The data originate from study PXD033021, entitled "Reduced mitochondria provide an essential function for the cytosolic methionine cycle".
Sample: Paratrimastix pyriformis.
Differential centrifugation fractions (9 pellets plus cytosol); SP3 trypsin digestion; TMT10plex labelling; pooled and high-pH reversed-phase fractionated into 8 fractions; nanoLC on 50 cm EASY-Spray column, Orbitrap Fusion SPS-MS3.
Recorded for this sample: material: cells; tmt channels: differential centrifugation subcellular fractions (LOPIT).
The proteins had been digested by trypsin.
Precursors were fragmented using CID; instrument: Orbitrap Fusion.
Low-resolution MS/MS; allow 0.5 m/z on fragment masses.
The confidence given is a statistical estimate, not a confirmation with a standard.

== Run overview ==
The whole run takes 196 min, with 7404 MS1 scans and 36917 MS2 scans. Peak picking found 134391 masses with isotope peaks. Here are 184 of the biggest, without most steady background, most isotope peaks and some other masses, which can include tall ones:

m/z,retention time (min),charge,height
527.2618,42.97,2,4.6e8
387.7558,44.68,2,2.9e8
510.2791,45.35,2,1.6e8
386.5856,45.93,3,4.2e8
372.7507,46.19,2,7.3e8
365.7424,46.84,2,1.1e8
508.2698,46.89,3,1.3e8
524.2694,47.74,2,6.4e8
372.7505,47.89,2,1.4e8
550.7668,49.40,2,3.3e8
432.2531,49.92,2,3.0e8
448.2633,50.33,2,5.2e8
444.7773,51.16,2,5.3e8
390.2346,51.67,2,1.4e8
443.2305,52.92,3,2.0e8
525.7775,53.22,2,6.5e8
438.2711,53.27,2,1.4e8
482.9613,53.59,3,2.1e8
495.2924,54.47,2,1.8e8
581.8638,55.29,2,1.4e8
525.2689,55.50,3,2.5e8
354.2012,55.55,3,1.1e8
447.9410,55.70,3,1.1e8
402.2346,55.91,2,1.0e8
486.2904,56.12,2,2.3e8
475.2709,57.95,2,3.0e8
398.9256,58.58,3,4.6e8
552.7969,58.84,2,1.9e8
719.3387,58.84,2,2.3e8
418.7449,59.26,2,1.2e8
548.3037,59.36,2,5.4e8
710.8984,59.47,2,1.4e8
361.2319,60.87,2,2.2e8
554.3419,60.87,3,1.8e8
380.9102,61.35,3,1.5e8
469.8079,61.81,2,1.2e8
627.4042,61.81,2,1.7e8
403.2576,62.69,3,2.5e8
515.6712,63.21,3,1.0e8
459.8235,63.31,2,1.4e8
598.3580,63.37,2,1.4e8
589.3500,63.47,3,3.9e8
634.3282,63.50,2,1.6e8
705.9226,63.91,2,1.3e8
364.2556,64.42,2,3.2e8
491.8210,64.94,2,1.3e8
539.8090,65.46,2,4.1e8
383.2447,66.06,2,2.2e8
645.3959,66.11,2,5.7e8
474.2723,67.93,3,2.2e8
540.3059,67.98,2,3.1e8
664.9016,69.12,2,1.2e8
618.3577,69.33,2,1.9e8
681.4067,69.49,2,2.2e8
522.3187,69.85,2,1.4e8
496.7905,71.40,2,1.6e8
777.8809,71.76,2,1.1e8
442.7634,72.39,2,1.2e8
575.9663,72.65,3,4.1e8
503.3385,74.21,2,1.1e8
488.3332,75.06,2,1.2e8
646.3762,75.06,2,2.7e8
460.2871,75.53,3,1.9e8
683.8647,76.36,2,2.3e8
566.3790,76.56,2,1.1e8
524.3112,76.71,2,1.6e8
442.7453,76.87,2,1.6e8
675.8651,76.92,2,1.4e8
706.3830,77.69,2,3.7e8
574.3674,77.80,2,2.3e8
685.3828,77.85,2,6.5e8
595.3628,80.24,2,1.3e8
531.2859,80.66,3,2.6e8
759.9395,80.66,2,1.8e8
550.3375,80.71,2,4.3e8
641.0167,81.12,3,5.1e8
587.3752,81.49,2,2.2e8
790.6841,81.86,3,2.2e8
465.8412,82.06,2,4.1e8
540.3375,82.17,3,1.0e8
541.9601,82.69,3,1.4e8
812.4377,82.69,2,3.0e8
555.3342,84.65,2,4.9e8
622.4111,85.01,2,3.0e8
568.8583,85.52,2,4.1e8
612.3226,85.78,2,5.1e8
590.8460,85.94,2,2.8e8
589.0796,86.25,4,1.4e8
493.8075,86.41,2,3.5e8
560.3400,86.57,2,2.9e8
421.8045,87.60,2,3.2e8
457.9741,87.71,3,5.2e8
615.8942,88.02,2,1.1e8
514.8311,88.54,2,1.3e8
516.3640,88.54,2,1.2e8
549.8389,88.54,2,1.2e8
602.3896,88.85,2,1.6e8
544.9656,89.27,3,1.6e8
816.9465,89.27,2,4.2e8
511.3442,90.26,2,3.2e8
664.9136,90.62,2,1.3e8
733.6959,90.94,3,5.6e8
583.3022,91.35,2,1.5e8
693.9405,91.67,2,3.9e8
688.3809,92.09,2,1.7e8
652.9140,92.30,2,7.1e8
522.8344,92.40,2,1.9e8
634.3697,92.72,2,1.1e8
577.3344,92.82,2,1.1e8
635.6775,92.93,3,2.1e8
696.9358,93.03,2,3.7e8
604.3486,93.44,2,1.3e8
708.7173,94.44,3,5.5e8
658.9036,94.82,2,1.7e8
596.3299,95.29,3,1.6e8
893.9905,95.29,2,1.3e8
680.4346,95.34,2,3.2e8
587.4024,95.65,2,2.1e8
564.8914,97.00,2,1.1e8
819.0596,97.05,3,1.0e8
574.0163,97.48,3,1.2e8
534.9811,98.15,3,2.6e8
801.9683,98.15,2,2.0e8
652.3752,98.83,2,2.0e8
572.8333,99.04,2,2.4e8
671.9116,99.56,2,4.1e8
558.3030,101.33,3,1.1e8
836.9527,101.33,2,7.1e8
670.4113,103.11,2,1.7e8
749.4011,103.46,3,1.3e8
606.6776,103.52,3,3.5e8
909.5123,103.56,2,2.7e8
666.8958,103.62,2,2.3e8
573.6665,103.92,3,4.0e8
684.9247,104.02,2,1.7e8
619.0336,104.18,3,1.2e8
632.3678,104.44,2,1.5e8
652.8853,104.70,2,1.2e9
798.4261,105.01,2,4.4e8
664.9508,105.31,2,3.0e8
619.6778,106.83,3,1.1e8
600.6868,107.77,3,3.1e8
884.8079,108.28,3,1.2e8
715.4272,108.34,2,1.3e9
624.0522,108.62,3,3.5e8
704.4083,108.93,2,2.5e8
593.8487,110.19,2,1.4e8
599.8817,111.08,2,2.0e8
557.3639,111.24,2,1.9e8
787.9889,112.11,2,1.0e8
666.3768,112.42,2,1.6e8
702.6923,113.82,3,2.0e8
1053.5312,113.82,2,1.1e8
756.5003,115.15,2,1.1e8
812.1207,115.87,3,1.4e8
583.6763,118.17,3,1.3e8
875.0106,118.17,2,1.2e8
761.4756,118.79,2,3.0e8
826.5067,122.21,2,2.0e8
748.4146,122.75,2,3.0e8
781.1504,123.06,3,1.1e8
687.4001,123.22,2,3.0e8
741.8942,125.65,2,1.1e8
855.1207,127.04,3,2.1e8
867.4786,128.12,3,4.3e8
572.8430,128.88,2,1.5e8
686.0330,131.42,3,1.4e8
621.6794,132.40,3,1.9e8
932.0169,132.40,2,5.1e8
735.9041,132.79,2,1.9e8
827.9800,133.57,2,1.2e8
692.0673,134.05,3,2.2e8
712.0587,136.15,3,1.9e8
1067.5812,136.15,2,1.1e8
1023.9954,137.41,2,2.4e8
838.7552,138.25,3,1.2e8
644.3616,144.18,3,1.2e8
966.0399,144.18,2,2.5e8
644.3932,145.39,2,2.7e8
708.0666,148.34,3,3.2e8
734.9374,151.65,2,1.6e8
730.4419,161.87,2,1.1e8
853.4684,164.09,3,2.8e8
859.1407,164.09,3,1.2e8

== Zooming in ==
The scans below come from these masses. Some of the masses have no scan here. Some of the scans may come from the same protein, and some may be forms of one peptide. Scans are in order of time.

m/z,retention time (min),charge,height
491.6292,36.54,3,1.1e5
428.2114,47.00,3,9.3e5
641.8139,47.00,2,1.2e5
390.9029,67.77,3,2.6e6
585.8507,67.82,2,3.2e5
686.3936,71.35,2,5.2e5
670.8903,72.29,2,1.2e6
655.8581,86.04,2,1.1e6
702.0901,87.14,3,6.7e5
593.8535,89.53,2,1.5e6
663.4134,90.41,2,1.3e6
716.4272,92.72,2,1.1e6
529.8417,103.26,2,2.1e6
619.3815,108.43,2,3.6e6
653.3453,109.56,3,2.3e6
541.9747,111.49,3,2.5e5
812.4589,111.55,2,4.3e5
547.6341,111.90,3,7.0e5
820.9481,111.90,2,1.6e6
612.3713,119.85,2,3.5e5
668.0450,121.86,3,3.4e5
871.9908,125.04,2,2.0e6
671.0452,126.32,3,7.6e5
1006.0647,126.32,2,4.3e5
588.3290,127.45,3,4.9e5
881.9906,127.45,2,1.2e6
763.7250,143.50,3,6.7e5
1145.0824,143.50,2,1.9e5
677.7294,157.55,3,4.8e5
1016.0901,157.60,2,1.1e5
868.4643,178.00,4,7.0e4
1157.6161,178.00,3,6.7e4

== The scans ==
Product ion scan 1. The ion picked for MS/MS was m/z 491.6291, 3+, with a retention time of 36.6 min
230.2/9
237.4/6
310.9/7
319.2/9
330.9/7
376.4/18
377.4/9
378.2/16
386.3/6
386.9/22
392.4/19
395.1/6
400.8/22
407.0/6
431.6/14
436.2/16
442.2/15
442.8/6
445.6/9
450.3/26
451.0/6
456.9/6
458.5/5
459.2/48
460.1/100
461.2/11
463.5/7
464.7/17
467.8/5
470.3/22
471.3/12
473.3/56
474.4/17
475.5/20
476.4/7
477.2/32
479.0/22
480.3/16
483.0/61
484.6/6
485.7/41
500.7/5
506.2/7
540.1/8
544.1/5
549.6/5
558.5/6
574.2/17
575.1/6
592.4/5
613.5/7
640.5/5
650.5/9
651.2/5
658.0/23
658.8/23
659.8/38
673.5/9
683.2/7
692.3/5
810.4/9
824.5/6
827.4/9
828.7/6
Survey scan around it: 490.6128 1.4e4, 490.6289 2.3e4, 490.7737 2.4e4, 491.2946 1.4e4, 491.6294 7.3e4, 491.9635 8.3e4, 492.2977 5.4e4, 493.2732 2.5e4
Rank 1: [TMT6plex]-RHNYVTPK[TMT6plex]
ID confidence: very strong, 99%
Other possibilities: none in contention
Assigned peaks:
b3++	319.2
y1	376.4
b1	386.3
b4++	400.8
b5++	450.3
y2	473.3
y2 isotope	474.4
precursor-H2O+++	485.7
y3	574.2
y3 isotope	575.1
y4	673.5

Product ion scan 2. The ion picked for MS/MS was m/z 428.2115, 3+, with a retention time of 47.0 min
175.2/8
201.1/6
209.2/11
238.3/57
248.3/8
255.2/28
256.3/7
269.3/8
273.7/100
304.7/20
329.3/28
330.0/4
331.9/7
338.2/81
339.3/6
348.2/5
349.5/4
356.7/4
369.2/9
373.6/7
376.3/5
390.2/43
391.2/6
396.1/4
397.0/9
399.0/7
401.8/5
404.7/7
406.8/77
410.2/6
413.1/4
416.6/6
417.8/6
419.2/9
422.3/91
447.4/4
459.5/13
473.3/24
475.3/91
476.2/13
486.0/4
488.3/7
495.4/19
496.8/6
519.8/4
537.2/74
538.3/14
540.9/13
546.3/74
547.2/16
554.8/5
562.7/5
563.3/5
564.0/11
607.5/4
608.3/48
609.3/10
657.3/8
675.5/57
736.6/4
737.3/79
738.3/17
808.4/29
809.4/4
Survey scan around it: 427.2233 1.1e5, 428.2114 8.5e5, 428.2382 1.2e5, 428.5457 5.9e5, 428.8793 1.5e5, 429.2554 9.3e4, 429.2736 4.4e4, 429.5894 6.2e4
Rank 1: [TMT6plex]-C[Carbamidomethyl]FAEAHYR
ID confidence: very strong, 99%
Other possibilities: none in contention
Assigned peaks:
y1	175.2
y3++	238.3
y4++	273.7
b3++	304.7
y5-H2O++	329.3
y2	338.2
b4++	369.2
y6++	373.6
b1	390.2
b1 isotope	391.2
b5++	404.7
precursor-H2O+++	422.3
y7++	447.4
b6++	473.3
y3	475.3
y3 isotope	476.2
b2	537.2
b2 isotope	538.3
y4	546.3
y4 isotope	547.2
b7++	554.8
b3	608.3
b3 isotope	609.3
y5-H2O	657.3
b4	737.3
b4 isotope	738.3
b5	808.4
b5 isotope	809.4

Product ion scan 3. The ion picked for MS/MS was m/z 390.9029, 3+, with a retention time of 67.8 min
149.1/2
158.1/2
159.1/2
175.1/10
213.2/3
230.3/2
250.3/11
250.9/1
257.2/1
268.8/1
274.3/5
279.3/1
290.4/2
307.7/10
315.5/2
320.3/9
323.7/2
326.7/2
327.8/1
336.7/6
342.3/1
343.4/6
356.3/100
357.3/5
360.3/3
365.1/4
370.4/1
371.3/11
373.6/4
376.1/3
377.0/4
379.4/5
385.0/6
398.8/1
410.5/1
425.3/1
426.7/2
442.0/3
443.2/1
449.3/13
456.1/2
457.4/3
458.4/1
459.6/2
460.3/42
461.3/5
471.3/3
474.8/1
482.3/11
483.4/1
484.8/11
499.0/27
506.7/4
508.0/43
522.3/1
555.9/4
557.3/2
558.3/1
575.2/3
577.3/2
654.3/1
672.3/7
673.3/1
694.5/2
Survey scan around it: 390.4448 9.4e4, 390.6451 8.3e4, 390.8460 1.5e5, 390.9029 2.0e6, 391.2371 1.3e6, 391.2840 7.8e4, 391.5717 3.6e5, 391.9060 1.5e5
Rank 1: [TMT6plex]-LRPDWVR
ID confidence: very strong, 99%
Other possibilities: none in contention
Assigned peaks:
y1-NH3	158.1
y1	175.1
b2++	250.3
y2	274.3
y5++	336.7
b1	343.4
b4++	356.3
b5++	449.3
y3	460.3
y3 isotope	461.3
a2	471.3
b2-NH3	482.3
b2-NH3 isotope	483.4
b6++	499.0
y4	575.2
y5	672.3
y5 isotope	673.3

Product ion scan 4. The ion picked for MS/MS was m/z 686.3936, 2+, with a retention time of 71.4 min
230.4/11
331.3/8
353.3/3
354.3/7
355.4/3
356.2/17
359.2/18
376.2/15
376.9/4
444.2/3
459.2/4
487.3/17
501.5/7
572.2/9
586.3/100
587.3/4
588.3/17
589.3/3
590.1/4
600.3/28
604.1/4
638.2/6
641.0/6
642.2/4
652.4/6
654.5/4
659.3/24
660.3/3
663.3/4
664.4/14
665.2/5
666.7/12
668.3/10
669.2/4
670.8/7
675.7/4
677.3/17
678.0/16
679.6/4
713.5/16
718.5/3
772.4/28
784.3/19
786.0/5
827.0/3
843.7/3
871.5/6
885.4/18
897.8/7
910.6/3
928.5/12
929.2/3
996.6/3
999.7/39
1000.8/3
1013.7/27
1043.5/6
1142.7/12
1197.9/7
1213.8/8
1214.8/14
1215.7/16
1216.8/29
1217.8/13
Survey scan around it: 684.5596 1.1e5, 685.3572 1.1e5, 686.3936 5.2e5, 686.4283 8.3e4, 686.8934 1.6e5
Rank 1: [TMT6plex]-EQLLASGAPTR
ID confidence: very strong, 99%
Other possibilities: none in contention
Assigned peaks:
a1	331.3
y3-NH3	356.2
b1	359.2
y4	444.2
a2	459.2
b2	487.3
a3	572.2
y6	588.3
y6 isotope	589.3
b3	600.3
y7	659.3
y7 isotope	660.3
precursor-H2O++	677.3
b4	713.5
y8	772.4
b5	784.3
b6	871.5
y9	885.4
b7-H2O	910.6
b7	928.5
y10-NH3	996.6
b8	999.7
b8 isotope	1000.8
y10	1013.7

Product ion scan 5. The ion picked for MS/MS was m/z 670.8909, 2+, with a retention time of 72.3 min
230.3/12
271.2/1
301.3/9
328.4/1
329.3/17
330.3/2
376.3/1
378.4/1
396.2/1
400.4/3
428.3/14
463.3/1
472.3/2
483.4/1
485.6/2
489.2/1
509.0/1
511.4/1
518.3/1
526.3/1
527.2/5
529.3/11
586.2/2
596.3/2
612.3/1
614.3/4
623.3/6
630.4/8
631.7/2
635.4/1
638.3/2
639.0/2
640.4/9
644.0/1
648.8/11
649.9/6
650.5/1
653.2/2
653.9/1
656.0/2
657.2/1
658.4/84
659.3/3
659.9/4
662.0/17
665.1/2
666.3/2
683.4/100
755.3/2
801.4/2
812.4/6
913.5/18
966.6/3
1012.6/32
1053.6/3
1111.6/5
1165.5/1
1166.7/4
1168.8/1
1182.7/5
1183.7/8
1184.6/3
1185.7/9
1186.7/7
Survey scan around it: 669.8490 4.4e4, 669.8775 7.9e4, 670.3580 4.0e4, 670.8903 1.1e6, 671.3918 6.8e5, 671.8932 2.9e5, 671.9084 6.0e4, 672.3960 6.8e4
Rank 1: [TMT6plex]-VVTEPPNSLR
ID confidence: very strong, 99%
Other possibilities: none in contention
Assigned peaks:
a1	301.3
b1	329.3
a2	400.4
b2	428.3
b3	529.3
y5	586.2
a4	630.4
b4-H2O	640.4
b4	658.4
b4 isotope	659.3
precursor-H2O++	662.0
y6	683.4
b5	755.3
y7	812.4
y8	913.5
b7	966.6
y9	1012.6
b8	1053.6
b9	1166.7

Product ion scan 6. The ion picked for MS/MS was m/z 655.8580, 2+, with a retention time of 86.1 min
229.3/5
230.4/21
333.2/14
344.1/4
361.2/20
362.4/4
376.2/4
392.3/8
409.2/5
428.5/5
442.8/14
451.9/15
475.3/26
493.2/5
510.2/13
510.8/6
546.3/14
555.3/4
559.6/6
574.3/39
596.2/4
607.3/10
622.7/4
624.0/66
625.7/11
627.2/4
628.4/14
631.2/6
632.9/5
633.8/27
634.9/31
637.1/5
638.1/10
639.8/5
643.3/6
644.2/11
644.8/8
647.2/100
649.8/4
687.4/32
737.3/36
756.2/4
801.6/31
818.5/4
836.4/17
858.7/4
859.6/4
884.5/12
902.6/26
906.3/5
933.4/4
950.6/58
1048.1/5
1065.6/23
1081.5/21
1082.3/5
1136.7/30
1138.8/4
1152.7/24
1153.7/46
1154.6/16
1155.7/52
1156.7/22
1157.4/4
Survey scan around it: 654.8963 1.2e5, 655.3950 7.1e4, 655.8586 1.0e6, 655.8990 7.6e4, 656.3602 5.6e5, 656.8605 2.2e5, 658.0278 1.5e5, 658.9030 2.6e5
Rank 1: [TMT6plex]-MNVLNTYAR
ID confidence: very strong, 99%
Other possibilities: none in contention
Assigned peaks:
y2-NH3	229.3
a1	333.2
b1	361.2
b1 isotope	362.4
y3-NH3	392.3
y3	409.2
b2	475.3
y4-NH3	493.2
y4	510.2
a3	546.3
b3	574.3
y5-NH3	607.3
y5	624.0
precursor-H2O++	647.2
b4	687.4
y6	737.3
b5	801.6
y7-H2O	818.5
y7	836.4
b6-H2O	884.5
b6	902.6
y8-NH3	933.4
y8	950.6
b7	1065.6
b8	1136.7

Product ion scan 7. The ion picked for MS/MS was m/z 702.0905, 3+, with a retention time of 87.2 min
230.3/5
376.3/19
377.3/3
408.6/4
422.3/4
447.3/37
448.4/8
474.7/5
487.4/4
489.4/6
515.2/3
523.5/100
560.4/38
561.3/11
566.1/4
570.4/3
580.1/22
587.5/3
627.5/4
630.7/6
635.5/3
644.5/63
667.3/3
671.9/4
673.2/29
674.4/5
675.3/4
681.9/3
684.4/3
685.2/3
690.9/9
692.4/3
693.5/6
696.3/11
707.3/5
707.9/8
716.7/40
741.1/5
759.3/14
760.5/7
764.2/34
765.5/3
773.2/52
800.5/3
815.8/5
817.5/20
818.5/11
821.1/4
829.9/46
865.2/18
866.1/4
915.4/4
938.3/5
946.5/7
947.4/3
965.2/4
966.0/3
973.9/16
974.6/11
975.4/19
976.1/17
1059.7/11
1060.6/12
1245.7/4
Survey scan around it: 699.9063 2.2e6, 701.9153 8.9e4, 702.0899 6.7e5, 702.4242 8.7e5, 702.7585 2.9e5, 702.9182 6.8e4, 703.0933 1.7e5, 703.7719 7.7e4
Rank 1: [TMT6plex]-K[TMT6plex]QQSDLEGSLLAK[TMT6plex]
ID confidence: very strong, 99%
Other possibilities: none in contention
Assigned peaks:
y1	376.3
y1 isotope	377.3
b3++	422.3
y2	447.3
y2 isotope	448.4
b5++	523.5
y3	560.4
y3 isotope	561.3
b6++	580.1
b1	587.5
b7++	644.5
b8++ or y4	673.2
precursor-H2O+++	696.3
b9++	716.7
y12++	759.3
b10++	773.2
y6	817.5
y6 isotope	818.5
b11++	829.9
b12++	865.2
y7	946.5
y7 isotope	947.4
y8	1059.7

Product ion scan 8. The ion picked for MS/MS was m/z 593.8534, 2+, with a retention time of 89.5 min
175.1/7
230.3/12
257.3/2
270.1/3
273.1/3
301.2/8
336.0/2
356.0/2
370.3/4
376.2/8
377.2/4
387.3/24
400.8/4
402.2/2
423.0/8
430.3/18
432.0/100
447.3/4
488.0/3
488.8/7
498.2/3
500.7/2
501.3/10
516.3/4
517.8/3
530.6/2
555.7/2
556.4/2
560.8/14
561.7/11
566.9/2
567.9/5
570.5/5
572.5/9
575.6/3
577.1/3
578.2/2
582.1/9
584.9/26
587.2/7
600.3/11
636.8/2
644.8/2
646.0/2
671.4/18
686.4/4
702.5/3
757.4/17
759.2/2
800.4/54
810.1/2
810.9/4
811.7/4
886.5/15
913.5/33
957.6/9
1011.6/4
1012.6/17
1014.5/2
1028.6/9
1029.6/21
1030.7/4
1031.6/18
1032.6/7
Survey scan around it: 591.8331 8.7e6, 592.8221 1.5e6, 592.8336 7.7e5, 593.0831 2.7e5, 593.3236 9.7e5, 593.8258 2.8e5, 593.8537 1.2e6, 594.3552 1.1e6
Rank 1: [TMT6plex]-AEAVAELVR
ID confidence: very strong, 99%
Other possibilities: none in contention
Assigned peaks:
y1	175.1
a1	273.1
b1	301.2
y3	387.3
a2	402.2
b2	430.3
b3	501.3
y4	516.3
precursor-H2O++	584.9
b4	600.3
b5	671.4
y6	686.4
y7	757.4
b6	800.4
y8	886.5
b7	913.5
b8	1012.6

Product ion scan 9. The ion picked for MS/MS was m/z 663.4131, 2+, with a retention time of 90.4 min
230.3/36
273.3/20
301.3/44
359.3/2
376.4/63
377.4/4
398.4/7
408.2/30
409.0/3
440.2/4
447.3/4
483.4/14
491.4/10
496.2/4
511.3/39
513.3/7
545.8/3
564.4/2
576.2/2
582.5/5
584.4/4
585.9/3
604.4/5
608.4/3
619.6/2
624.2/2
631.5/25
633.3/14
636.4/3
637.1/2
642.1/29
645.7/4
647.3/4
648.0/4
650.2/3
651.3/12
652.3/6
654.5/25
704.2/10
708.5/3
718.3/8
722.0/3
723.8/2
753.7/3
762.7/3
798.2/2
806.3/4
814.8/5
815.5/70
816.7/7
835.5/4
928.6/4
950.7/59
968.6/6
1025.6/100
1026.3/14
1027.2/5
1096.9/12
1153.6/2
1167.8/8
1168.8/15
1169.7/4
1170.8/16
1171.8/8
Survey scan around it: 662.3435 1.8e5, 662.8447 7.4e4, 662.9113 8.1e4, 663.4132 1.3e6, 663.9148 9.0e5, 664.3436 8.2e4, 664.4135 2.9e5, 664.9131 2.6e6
Rank 1: [TMT6plex]-APLPGGLDK[TMT6plex]
ID confidence: very strong, 99%
Other possibilities: none in contention
Assigned peaks:
a1	273.3
b1	301.3
y1-NH3	359.3
y1	376.4
y1 isotope	377.4
b2	398.4
y6++	408.2
a3	483.4
y2	491.4
b3	511.3
y8++	513.3
y3	604.4
b4	608.4
precursor-H2O++	654.5
y5	718.3
y6	815.5
y6 isotope	816.7
b7	835.5
y7	928.6
b8	950.7
y8	1025.6

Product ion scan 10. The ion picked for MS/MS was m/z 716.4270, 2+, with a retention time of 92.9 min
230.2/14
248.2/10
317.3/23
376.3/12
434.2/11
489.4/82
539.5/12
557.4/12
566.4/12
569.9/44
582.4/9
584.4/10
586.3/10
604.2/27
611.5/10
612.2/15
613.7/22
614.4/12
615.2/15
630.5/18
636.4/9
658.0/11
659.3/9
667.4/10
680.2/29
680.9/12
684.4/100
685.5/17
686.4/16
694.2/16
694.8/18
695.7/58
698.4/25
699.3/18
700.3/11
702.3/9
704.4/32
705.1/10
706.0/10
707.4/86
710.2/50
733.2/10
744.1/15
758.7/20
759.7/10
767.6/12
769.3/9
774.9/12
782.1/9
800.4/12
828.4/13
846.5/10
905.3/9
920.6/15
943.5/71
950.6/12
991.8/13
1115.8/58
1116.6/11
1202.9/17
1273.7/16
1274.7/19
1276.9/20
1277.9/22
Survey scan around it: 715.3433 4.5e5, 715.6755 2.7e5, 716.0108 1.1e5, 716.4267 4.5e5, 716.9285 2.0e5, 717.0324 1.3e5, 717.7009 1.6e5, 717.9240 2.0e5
Rank 1: [TMT6plex]-SPATLEDLK[TMT6plex]
ID confidence: very strong, 99%
Other possibilities: none in contention
Assigned peaks:
b1	317.3
y1	376.3
y2	489.4
b4	586.3
y3	604.2
precursor-H2O++	707.4
b6	828.4
y5	846.5
b7	943.5
y8	1115.8
y8 isotope	1116.6

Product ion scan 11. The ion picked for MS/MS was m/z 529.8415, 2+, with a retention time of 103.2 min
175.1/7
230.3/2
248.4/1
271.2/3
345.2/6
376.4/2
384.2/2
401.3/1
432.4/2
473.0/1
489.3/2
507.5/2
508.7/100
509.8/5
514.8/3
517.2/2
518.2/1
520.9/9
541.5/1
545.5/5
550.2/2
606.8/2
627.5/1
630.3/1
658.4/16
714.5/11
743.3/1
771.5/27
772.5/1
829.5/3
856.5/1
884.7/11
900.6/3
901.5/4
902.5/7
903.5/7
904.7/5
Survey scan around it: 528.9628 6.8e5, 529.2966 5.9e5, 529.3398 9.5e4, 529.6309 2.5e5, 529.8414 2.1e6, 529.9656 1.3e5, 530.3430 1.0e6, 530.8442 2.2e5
Rank 1: [TMT6plex]-DSLLLIR
ID confidence: strong, 95%
Other possibilities: none in contention
Assigned peaks:
y1	175.1
y2-NH3	271.2
b1	345.2
y3-NH3	384.2
y3	401.3
precursor-H2O++	520.9
b3	545.5
b4	658.4
y6	714.5
b5	771.5
b5 isotope	772.5
b6	884.7

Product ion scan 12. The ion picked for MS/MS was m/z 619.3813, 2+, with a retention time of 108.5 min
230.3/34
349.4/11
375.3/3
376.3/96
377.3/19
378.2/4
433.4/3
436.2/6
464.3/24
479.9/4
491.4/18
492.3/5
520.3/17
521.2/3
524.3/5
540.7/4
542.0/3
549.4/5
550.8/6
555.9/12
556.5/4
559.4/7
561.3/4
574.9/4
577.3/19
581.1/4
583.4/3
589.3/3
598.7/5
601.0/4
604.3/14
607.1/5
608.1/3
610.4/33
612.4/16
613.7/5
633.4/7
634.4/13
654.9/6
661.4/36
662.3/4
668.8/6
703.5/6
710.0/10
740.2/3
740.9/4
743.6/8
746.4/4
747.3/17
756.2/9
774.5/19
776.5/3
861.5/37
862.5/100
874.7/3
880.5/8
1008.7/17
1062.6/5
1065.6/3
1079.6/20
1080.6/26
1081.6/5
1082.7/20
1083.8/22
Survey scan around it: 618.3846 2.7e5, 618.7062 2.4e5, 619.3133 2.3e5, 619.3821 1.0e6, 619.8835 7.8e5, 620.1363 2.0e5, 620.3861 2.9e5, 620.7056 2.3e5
Rank 1: [TMT6plex]-FSLGLDK[TMT6plex]
ID confidence: very strong, 99%
Other possibilities: none in contention
Assigned peaks:
y1	376.3
b1	377.3
b1 isotope	378.2
b2	464.3
y2	491.4
y2 isotope	492.3
a3	549.4
b3-H2O	559.4
b3	577.3
y3	604.3
precursor-H2O++	610.4
b4	634.4
y4	661.4
y4 isotope	662.3
b5	747.3
y5	774.5
y6	861.5
b6	862.5

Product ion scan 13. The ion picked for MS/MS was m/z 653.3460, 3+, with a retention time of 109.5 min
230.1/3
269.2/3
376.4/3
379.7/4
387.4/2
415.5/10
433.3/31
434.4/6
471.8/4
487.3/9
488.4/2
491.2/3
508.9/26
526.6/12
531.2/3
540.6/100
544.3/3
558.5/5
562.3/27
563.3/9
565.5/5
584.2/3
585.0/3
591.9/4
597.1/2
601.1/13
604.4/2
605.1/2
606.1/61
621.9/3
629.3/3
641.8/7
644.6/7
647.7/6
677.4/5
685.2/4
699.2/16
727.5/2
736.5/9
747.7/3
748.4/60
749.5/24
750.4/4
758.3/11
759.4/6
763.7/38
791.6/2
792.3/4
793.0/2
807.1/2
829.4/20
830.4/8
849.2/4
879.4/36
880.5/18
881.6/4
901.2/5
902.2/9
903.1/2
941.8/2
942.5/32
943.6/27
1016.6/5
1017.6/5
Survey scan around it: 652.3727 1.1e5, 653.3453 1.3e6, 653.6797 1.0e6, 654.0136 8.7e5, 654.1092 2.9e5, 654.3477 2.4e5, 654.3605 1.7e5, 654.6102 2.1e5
Rank 1: [TMT6plex]-AADAAEALHMWEGK[TMT6plex]
ID confidence: very strong, 99%
Other possibilities: none in contention
Assigned peaks:
y1	376.4
b7++	415.5
y2	433.3
y2 isotope	434.4
b8++	471.8
b3	487.3
b3 isotope	488.4
y6++	508.9
b9++	540.6
y3	562.3
y3 isotope	563.3
y7++	565.5
y8++	601.1
b10++	606.1
b5	629.3
b11++	699.2
y11++	736.5
y4	748.4
y4 isotope	749.5
b6	758.3
b6 isotope	759.4
b12++	763.7
b7 or y13++	829.4
y5	879.4
y5 isotope	880.5
b8	942.5
y6	1016.6

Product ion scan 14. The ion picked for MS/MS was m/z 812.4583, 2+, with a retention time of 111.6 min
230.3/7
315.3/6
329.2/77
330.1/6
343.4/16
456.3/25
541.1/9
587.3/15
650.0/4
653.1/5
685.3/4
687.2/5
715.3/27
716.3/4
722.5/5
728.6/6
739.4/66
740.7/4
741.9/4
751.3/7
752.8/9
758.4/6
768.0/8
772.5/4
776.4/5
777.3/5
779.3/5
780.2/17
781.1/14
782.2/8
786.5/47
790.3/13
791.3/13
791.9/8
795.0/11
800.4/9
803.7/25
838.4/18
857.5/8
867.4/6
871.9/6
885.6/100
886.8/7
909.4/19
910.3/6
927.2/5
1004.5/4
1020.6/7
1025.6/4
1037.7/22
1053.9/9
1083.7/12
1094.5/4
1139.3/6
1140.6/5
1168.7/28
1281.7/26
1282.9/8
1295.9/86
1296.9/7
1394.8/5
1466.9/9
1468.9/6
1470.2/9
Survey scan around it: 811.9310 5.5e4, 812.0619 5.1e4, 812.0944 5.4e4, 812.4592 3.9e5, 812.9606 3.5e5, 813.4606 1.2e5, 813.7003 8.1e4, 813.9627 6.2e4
Rank 1: [TMT6plex]-LLMQAVPTPDGPR
ID confidence: very strong, 99%
Other possibilities: none in contention
Assigned peaks:
a1	315.3
y3	329.2
b1	343.4
b2	456.3
y5	541.1
b3	587.3
b4	715.3
b4 isotope	716.3
y7	739.4
a5	758.4
b5	786.5
precursor-H2O++	803.7
y8	838.4
a6	857.5
b6	885.6
y9	909.4
y9 isotope	910.3
y10-NH3	1020.6
y10	1037.7
b8	1083.7
y11	1168.7
y12	1281.7
y12 isotope	1282.9
b10	1295.9
b10 isotope	1296.9

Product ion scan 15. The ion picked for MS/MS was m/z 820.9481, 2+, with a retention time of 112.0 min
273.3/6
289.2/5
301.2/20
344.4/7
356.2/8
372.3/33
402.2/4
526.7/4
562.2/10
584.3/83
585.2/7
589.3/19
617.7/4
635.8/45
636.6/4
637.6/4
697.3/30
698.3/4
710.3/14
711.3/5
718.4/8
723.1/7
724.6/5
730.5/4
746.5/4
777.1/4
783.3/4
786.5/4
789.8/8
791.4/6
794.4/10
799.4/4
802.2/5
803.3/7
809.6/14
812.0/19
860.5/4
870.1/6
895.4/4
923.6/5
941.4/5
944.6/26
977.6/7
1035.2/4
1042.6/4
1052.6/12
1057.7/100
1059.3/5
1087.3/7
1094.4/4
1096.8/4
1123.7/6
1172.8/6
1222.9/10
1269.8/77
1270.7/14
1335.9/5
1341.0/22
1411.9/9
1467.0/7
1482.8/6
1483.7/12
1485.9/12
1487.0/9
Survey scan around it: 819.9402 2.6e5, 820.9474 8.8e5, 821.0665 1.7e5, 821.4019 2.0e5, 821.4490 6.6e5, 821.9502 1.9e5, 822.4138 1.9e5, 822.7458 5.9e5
Rank 1: [TMT6plex]-AAPDLPEEAVLMR
ID confidence: very strong, 99%
Other possibilities: none in contention
Assigned peaks:
a1	273.3
y2-NH3	289.2
b1	301.2
a2	344.4
b2	372.3
y3-NH3	402.2
b4	584.3
b4 isotope	585.2
y5	589.3
y11++	635.8
b5	697.3
b5 isotope	698.3
y6	718.4
b6	794.4
precursor-H2O++	812.0
b7	923.6
y8	944.6
b8	1052.6
y9	1057.7
b9	1123.7
y10	1172.8
b10	1222.9
y11	1269.8
y11 isotope	1270.7
b11	1335.9
y12	1341.0
b12	1467.0

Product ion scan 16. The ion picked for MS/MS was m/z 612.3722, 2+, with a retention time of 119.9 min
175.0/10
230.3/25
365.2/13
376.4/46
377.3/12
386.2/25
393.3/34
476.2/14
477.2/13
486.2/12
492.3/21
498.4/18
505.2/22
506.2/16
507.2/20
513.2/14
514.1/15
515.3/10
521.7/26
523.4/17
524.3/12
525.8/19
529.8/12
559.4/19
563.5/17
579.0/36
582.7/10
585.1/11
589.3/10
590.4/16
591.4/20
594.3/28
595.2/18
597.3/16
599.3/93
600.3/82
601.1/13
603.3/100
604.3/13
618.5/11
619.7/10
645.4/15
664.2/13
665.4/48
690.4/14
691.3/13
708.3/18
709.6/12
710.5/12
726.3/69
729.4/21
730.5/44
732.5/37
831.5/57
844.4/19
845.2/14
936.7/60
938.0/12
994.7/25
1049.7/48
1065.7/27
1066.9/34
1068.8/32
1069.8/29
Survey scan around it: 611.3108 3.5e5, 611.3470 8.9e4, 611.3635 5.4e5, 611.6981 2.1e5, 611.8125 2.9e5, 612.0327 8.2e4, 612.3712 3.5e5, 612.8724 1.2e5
Rank 1: [TMT6plex]-YVSFPILR
ID confidence: very strong, 99%
Other possibilities: none in contention
Assigned peaks:
y1	175.0
a1	365.2
b1	393.3
b2	492.3
y4	498.4
precursor-H2O++	603.3
y5	645.4
b4	726.3
y6	732.5
y7	831.5
b6	936.7
b7	1049.7

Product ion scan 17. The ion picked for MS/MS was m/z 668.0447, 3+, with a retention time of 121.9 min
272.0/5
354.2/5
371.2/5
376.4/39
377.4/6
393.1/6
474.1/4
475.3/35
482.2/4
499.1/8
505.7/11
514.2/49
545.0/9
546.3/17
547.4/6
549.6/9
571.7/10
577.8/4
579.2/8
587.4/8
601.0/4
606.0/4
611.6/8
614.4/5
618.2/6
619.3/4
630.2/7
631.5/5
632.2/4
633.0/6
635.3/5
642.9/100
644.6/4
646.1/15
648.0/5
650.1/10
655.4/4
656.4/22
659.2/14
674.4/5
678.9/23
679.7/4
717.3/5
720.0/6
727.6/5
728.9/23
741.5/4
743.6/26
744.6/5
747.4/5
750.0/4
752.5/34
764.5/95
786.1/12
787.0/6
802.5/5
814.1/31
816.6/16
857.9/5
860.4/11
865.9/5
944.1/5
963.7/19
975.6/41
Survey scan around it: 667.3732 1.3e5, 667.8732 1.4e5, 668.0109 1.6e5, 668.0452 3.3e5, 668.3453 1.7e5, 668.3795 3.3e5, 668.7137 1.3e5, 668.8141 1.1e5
Rank 1: [TMT6plex]-FPLC[Carbamidomethyl]IDPQQQAVK[TMT6plex]
ID confidence: very strong, 99%
Other possibilities: none in contention
Assigned peaks:
y1	376.4
y1 isotope	377.4
y2	475.3
y7++	514.2
y3	546.3
y3 isotope	547.4
y8++	571.7
b3	587.4
y4	674.4
b10++	728.9
b4	747.4
b11++	764.5
y5	802.5
b12++	814.1
b5	860.4
b6	975.6

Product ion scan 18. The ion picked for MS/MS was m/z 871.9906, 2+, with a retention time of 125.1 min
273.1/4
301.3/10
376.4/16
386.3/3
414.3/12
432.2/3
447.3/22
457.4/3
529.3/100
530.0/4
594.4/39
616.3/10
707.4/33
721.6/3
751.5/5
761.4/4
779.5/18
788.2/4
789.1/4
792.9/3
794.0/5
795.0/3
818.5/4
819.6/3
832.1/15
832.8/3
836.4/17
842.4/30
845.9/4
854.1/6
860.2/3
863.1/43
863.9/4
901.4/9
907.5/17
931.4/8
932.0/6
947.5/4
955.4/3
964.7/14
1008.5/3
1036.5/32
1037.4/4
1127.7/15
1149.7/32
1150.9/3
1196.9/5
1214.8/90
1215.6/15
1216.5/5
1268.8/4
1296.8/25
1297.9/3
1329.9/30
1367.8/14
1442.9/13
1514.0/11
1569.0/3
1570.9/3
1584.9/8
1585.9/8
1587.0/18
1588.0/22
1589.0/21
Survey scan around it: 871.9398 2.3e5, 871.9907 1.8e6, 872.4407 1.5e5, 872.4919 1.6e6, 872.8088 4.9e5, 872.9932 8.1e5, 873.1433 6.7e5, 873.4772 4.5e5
Rank 1: [TMT6plex]-ALDSYQELFAK[TMT6plex]
ID confidence: very strong, 99%
Other possibilities: none in contention
Assigned peaks:
a1	273.1
b1	301.3
y1	376.4
a2	386.3
b2	414.3
y2	447.3
b3	529.3
y3	594.4
b4	616.3
y4	707.4
a5	751.5
b5-H2O	761.4
b5	779.5
y5-H2O	818.5
y5	836.4
precursor-H2O++	863.1
b6	907.5
y6-NH3	947.5
y6	964.7
a7	1008.5
b7	1036.5
b7 isotope	1037.4
y7	1127.7
b8	1149.7
y8	1214.8
y8 isotope	1215.6
a9	1268.8
b9	1296.8
b9 isotope	1297.9
y9	1329.9
b10	1367.8
y10	1442.9

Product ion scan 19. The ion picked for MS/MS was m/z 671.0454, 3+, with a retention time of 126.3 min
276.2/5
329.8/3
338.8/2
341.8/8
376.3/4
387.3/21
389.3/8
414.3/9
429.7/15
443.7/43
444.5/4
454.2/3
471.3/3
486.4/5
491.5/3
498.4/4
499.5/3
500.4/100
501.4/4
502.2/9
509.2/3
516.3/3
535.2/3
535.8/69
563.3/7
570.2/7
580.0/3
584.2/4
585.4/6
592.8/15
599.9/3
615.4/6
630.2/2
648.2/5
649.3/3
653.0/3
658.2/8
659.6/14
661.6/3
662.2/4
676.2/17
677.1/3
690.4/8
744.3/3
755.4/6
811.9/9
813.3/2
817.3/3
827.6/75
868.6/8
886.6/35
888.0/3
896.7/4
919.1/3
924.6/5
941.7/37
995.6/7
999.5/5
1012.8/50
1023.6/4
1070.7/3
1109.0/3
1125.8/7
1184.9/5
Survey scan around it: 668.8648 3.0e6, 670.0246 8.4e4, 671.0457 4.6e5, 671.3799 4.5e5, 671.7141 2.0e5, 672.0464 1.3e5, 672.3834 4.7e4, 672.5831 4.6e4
Rank 1: [TMT6plex]-GAASC[Carbamidomethyl]PLIANPDLLITR
ID confidence: very strong, 99%
Other possibilities: none in contention
Assigned peaks:
y2	276.2
b6++	387.3
y3	389.3
y7++	414.3
y8++	471.3
b8++	500.4
y4	502.2
b4	516.3
b9++	535.8
b10++	592.8
y5	615.4
y12-H2O++	659.6
b5	676.2
b5 isotope	677.1
b14++	811.9
y7 or y15++	827.6
b15++ or b7-H2O	868.6
b7	886.6
b16++	919.1
y8	941.7
b8	999.5
y9	1012.8
b9	1070.7
y10	1125.8
b10	1184.9

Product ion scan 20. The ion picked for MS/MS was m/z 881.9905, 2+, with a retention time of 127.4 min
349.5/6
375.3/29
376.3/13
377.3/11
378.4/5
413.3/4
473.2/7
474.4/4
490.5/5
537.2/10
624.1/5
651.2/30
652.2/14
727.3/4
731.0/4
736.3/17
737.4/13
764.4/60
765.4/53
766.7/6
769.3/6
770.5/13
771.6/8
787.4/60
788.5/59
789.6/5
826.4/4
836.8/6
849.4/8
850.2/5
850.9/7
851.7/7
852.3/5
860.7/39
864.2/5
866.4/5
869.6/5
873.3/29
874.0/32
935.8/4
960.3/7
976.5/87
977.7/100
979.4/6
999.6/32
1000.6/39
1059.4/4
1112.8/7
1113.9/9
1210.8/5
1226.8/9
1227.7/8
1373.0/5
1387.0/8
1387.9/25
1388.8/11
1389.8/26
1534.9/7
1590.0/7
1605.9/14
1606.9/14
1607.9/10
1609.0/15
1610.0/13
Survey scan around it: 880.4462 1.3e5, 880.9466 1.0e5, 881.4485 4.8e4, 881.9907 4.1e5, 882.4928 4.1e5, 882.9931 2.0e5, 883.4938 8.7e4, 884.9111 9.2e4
Rank 1: [TMT6plex]-FC[Carbamidomethyl]NILVPTVDTVR
ID confidence: very strong, 99%
Other possibilities: none in contention
Assigned peaks:
y3	375.3
y4-NH3	473.2
y4	490.5
b2	537.2
b3	651.2
b3 isotope	652.2
a4	736.3
b4	764.4
y7	787.4
a5	849.4
precursor-H2O++	873.3
b6	976.5
y9	999.6
y11	1226.8
y11 isotope	1227.7

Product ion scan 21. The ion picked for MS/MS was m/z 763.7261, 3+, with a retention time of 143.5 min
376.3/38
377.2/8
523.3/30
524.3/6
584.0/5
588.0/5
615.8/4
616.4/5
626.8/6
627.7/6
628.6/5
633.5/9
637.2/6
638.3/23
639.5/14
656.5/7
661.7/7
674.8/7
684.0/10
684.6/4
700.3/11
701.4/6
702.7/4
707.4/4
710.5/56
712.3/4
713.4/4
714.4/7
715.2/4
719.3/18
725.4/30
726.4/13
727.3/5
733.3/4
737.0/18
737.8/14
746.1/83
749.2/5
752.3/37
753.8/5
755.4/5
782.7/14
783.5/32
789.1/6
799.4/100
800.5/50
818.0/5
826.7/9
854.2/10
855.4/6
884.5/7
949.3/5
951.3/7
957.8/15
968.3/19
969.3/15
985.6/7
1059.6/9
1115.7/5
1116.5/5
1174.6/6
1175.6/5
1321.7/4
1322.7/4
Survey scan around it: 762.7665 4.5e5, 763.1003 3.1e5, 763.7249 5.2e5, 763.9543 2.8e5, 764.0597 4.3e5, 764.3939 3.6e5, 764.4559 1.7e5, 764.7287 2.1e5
Rank 1: [TMT6plex]-LGWNVPYDFNESDFK[TMT6plex]
ID confidence: very strong, 99%
Other possibilities: none in contention
Assigned peaks:
y1	376.3
y1 isotope	377.2
y2	523.3
y2 isotope	524.3
y8++	615.8
y3	638.3
b4	700.3
b4 isotope	701.4
y4-H2O	707.4
y4	725.4
y4 isotope	726.4
y10-H2O++	737.0
y10++	746.1
b11++	782.7
b5	799.4
b5 isotope	800.5
b12++	826.7
y5	854.2
y5 isotope	855.4
b14++	957.8
y6	968.3
b7	1059.6
y7	1115.7
b8	1174.6
b9	1321.7
b9 isotope	1322.7

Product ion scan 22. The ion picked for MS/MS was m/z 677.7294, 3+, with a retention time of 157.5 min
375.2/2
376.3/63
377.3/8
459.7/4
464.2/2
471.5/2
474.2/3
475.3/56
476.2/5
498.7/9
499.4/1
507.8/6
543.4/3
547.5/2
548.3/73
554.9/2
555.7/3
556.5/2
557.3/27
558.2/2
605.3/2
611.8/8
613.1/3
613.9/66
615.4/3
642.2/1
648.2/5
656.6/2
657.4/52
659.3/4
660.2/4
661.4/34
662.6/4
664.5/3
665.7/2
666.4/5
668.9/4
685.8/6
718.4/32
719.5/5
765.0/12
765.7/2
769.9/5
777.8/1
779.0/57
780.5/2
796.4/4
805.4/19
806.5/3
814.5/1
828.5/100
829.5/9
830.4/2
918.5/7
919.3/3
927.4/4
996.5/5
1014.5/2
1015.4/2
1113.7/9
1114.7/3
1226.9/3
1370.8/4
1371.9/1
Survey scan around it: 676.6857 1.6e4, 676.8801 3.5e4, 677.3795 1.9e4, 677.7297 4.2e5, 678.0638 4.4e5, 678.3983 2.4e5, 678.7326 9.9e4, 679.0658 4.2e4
Rank 1: [TMT6plex]-IQPEVMSVISGWVK[TMT6plex]
ID confidence: very strong, 99%
Other possibilities: none in contention
Assigned peaks:
y1	376.3
y1 isotope	377.3
y6++	459.7
y2	475.3
y2 isotope	476.2
b7-H2O++	498.7
b7++	507.8
b8-H2O++	548.3
b8++	557.3
b9++	613.9
b10++	657.4
y3	661.4
y3 isotope	662.6
b11++	685.8
y4	718.4
y4 isotope	719.5
b12-H2O++	769.9
b12++	779.0
b5	796.4
y5	805.4
y5 isotope	806.5
b13++	828.5
y6	918.5
b6	927.4
b7-H2O	996.5
b7	1014.5
b8	1113.7
b8 isotope	1114.7
b11	1370.8
b11 isotope	1371.9

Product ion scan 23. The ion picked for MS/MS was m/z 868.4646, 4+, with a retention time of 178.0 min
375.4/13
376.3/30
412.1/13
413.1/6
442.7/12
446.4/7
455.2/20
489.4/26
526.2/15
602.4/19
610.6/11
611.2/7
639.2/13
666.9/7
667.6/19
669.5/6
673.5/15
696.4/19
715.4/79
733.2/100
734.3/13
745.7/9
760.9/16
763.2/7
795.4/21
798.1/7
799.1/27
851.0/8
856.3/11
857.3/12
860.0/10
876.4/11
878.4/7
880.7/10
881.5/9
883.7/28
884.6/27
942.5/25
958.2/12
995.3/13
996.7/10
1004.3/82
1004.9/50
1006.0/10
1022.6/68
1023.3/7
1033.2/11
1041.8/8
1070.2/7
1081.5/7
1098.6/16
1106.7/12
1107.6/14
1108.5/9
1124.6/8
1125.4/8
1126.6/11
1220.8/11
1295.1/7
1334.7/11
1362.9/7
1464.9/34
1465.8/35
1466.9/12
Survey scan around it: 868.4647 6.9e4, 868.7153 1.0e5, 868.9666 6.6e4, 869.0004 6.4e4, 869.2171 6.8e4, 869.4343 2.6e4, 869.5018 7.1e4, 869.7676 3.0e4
Rank 1: [TMT6plex]-LIC[Carbamidomethyl]FIDDLNMPQADPEETQQPIALLK[TMT6plex]
ID confidence: strong, 90%
Other possibilities: none in contention
Assigned peaks:
y1	376.3
y2	489.4
y3	602.4
b8++	610.6
y4	673.5
b10++	733.2
y13++	856.3
b5	876.4
y6	883.7
y16++	1004.3
b7	1106.7
y18++	1126.6
b10	1464.9
b10 isotope	1465.8

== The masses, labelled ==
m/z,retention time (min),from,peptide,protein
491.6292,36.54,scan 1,[TMT6plex]-RHNYVTPK[TMT6plex],Dynein-1-alpha heavy chain (A0ABQ8UIC2)
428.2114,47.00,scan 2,[TMT6plex]-C[Carbamidomethyl]FAEAHYR,Ecotropic viral integration site 5 protein (A0ABQ8U7C1)
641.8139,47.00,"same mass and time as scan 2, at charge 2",[TMT6plex]-C[Carbamidomethyl]FAEAHYR,Ecotropic viral integration site 5 protein (A0ABQ8U7C1)
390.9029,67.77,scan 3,[TMT6plex]-LRPDWVR,Ecotropic viral integration site 5 protein (A0ABQ8U7C1)
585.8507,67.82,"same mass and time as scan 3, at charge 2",[TMT6plex]-LRPDWVR,Ecotropic viral integration site 5 protein (A0ABQ8U7C1)
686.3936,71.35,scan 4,[TMT6plex]-EQLLASGAPTR,Ecotropic viral integration site 5 protein (A0ABQ8U7C1)
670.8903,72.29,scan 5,[TMT6plex]-VVTEPPNSLR,Dynein-1-alpha heavy chain (A0ABQ8UIC2)
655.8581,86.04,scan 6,[TMT6plex]-MNVLNTYAR,Dynein-1-alpha heavy chain (A0ABQ8UIC2)
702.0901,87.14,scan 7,[TMT6plex]-K[TMT6plex]QQSDLEGSLLAK[TMT6plex],Dynein-1-alpha heavy chain (A0ABQ8UIC2)
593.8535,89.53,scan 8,[TMT6plex]-AEAVAELVR,Dynein-1-alpha heavy chain (A0ABQ8UIC2)
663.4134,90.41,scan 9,[TMT6plex]-APLPGGLDK[TMT6plex],Dynein-1-alpha heavy chain (A0ABQ8UIC2)
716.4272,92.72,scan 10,[TMT6plex]-SPATLEDLK[TMT6plex],Dynein-1-alpha heavy chain (A0ABQ8UIC2)
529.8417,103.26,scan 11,[TMT6plex]-DSLLLIR,Ecotropic viral integration site 5 protein (A0ABQ8U7C1)
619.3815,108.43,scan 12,[TMT6plex]-FSLGLDK[TMT6plex],Dynein-1-alpha heavy chain (A0ABQ8UIC2)
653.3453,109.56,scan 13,[TMT6plex]-AADAAEALHMWEGK[TMT6plex],Ecotropic viral integration site 5 protein (A0ABQ8U7C1)
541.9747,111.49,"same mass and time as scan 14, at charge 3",[TMT6plex]-LLMQAVPTPDGPR,Dynein-1-alpha heavy chain (A0ABQ8UIC2)
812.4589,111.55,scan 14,[TMT6plex]-LLMQAVPTPDGPR,Dynein-1-alpha heavy chain (A0ABQ8UIC2)
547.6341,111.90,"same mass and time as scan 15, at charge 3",[TMT6plex]-AAPDLPEEAVLMR,Dynein-1-alpha heavy chain (A0ABQ8UIC2)
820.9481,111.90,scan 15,[TMT6plex]-AAPDLPEEAVLMR,Dynein-1-alpha heavy chain (A0ABQ8UIC2)
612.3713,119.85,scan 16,[TMT6plex]-YVSFPILR,Dynein-1-alpha heavy chain (A0ABQ8UIC2)
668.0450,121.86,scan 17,[TMT6plex]-FPLC[Carbamidomethyl]IDPQQQAVK[TMT6plex],Dynein-1-alpha heavy chain (A0ABQ8UIC2)
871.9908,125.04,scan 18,[TMT6plex]-ALDSYQELFAK[TMT6plex],Ecotropic viral integration site 5 protein (A0ABQ8U7C1)
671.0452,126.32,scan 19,[TMT6plex]-GAASC[Carbamidomethyl]PLIANPDLLITR,Ecotropic viral integration site 5 protein (A0ABQ8U7C1)
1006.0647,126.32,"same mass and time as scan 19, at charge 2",[TMT6plex]-GAASC[Carbamidomethyl]PLIANPDLLITR,Ecotropic viral integration site 5 protein (A0ABQ8U7C1)
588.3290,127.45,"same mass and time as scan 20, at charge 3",[TMT6plex]-FC[Carbamidomethyl]NILVPTVDTVR,Dynein-1-alpha heavy chain (A0ABQ8UIC2)
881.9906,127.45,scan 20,[TMT6plex]-FC[Carbamidomethyl]NILVPTVDTVR,Dynein-1-alpha heavy chain (A0ABQ8UIC2)
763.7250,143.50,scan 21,[TMT6plex]-LGWNVPYDFNESDFK[TMT6plex],Dynein-1-alpha heavy chain (A0ABQ8UIC2)
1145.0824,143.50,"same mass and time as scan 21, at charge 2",[TMT6plex]-LGWNVPYDFNESDFK[TMT6plex],Dynein-1-alpha heavy chain (A0ABQ8UIC2)
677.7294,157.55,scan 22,[TMT6plex]-IQPEVMSVISGWVK[TMT6plex],Dynein-1-alpha heavy chain (A0ABQ8UIC2)
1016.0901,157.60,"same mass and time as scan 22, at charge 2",[TMT6plex]-IQPEVMSVISGWVK[TMT6plex],Dynein-1-alpha heavy chain (A0ABQ8UIC2)
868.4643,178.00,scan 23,[TMT6plex]-LIC[Carbamidomethyl]FIDDLNMPQADPEETQQPIALLK[TMT6plex],Dynein-1-alpha heavy chain (A0ABQ8UIC2)
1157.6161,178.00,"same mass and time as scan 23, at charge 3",[TMT6plex]-LIC[Carbamidomethyl]FIDDLNMPQADPEETQQPIALLK[TMT6plex],Dynein-1-alpha heavy chain (A0ABQ8UIC2)

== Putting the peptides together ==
- Scans 1, 5, 6, 7, 8, 9, 10, 12, 14, 15, 16, 17, 20, 21, 22 and 23: 16 peptides of Dynein-1-alpha heavy chain (PAPYR_6141, A0ABQ8UIC2). These scans cover residues 889-897, 955-967, 1187-1195, 2034-2047, 2168-2180, 2581-2593, 2676-2701, 3169-3176, 3203-3209, 3710-3722, 3834-3846, 4060-4068, 4103-4110, 4272-4290 and 4331-4345 of its 4770 residues.
- Scans 2, 3, 4, 11, 13, 18 and 19: 7 peptides of Ecotropic viral integration site 5 protein (PAPYR_11138, A0ABQ8U7C1). These scans cover residues 240-256, 475-482, 521-534, 539-552, 649-659 and 881-891 of its 981 residues.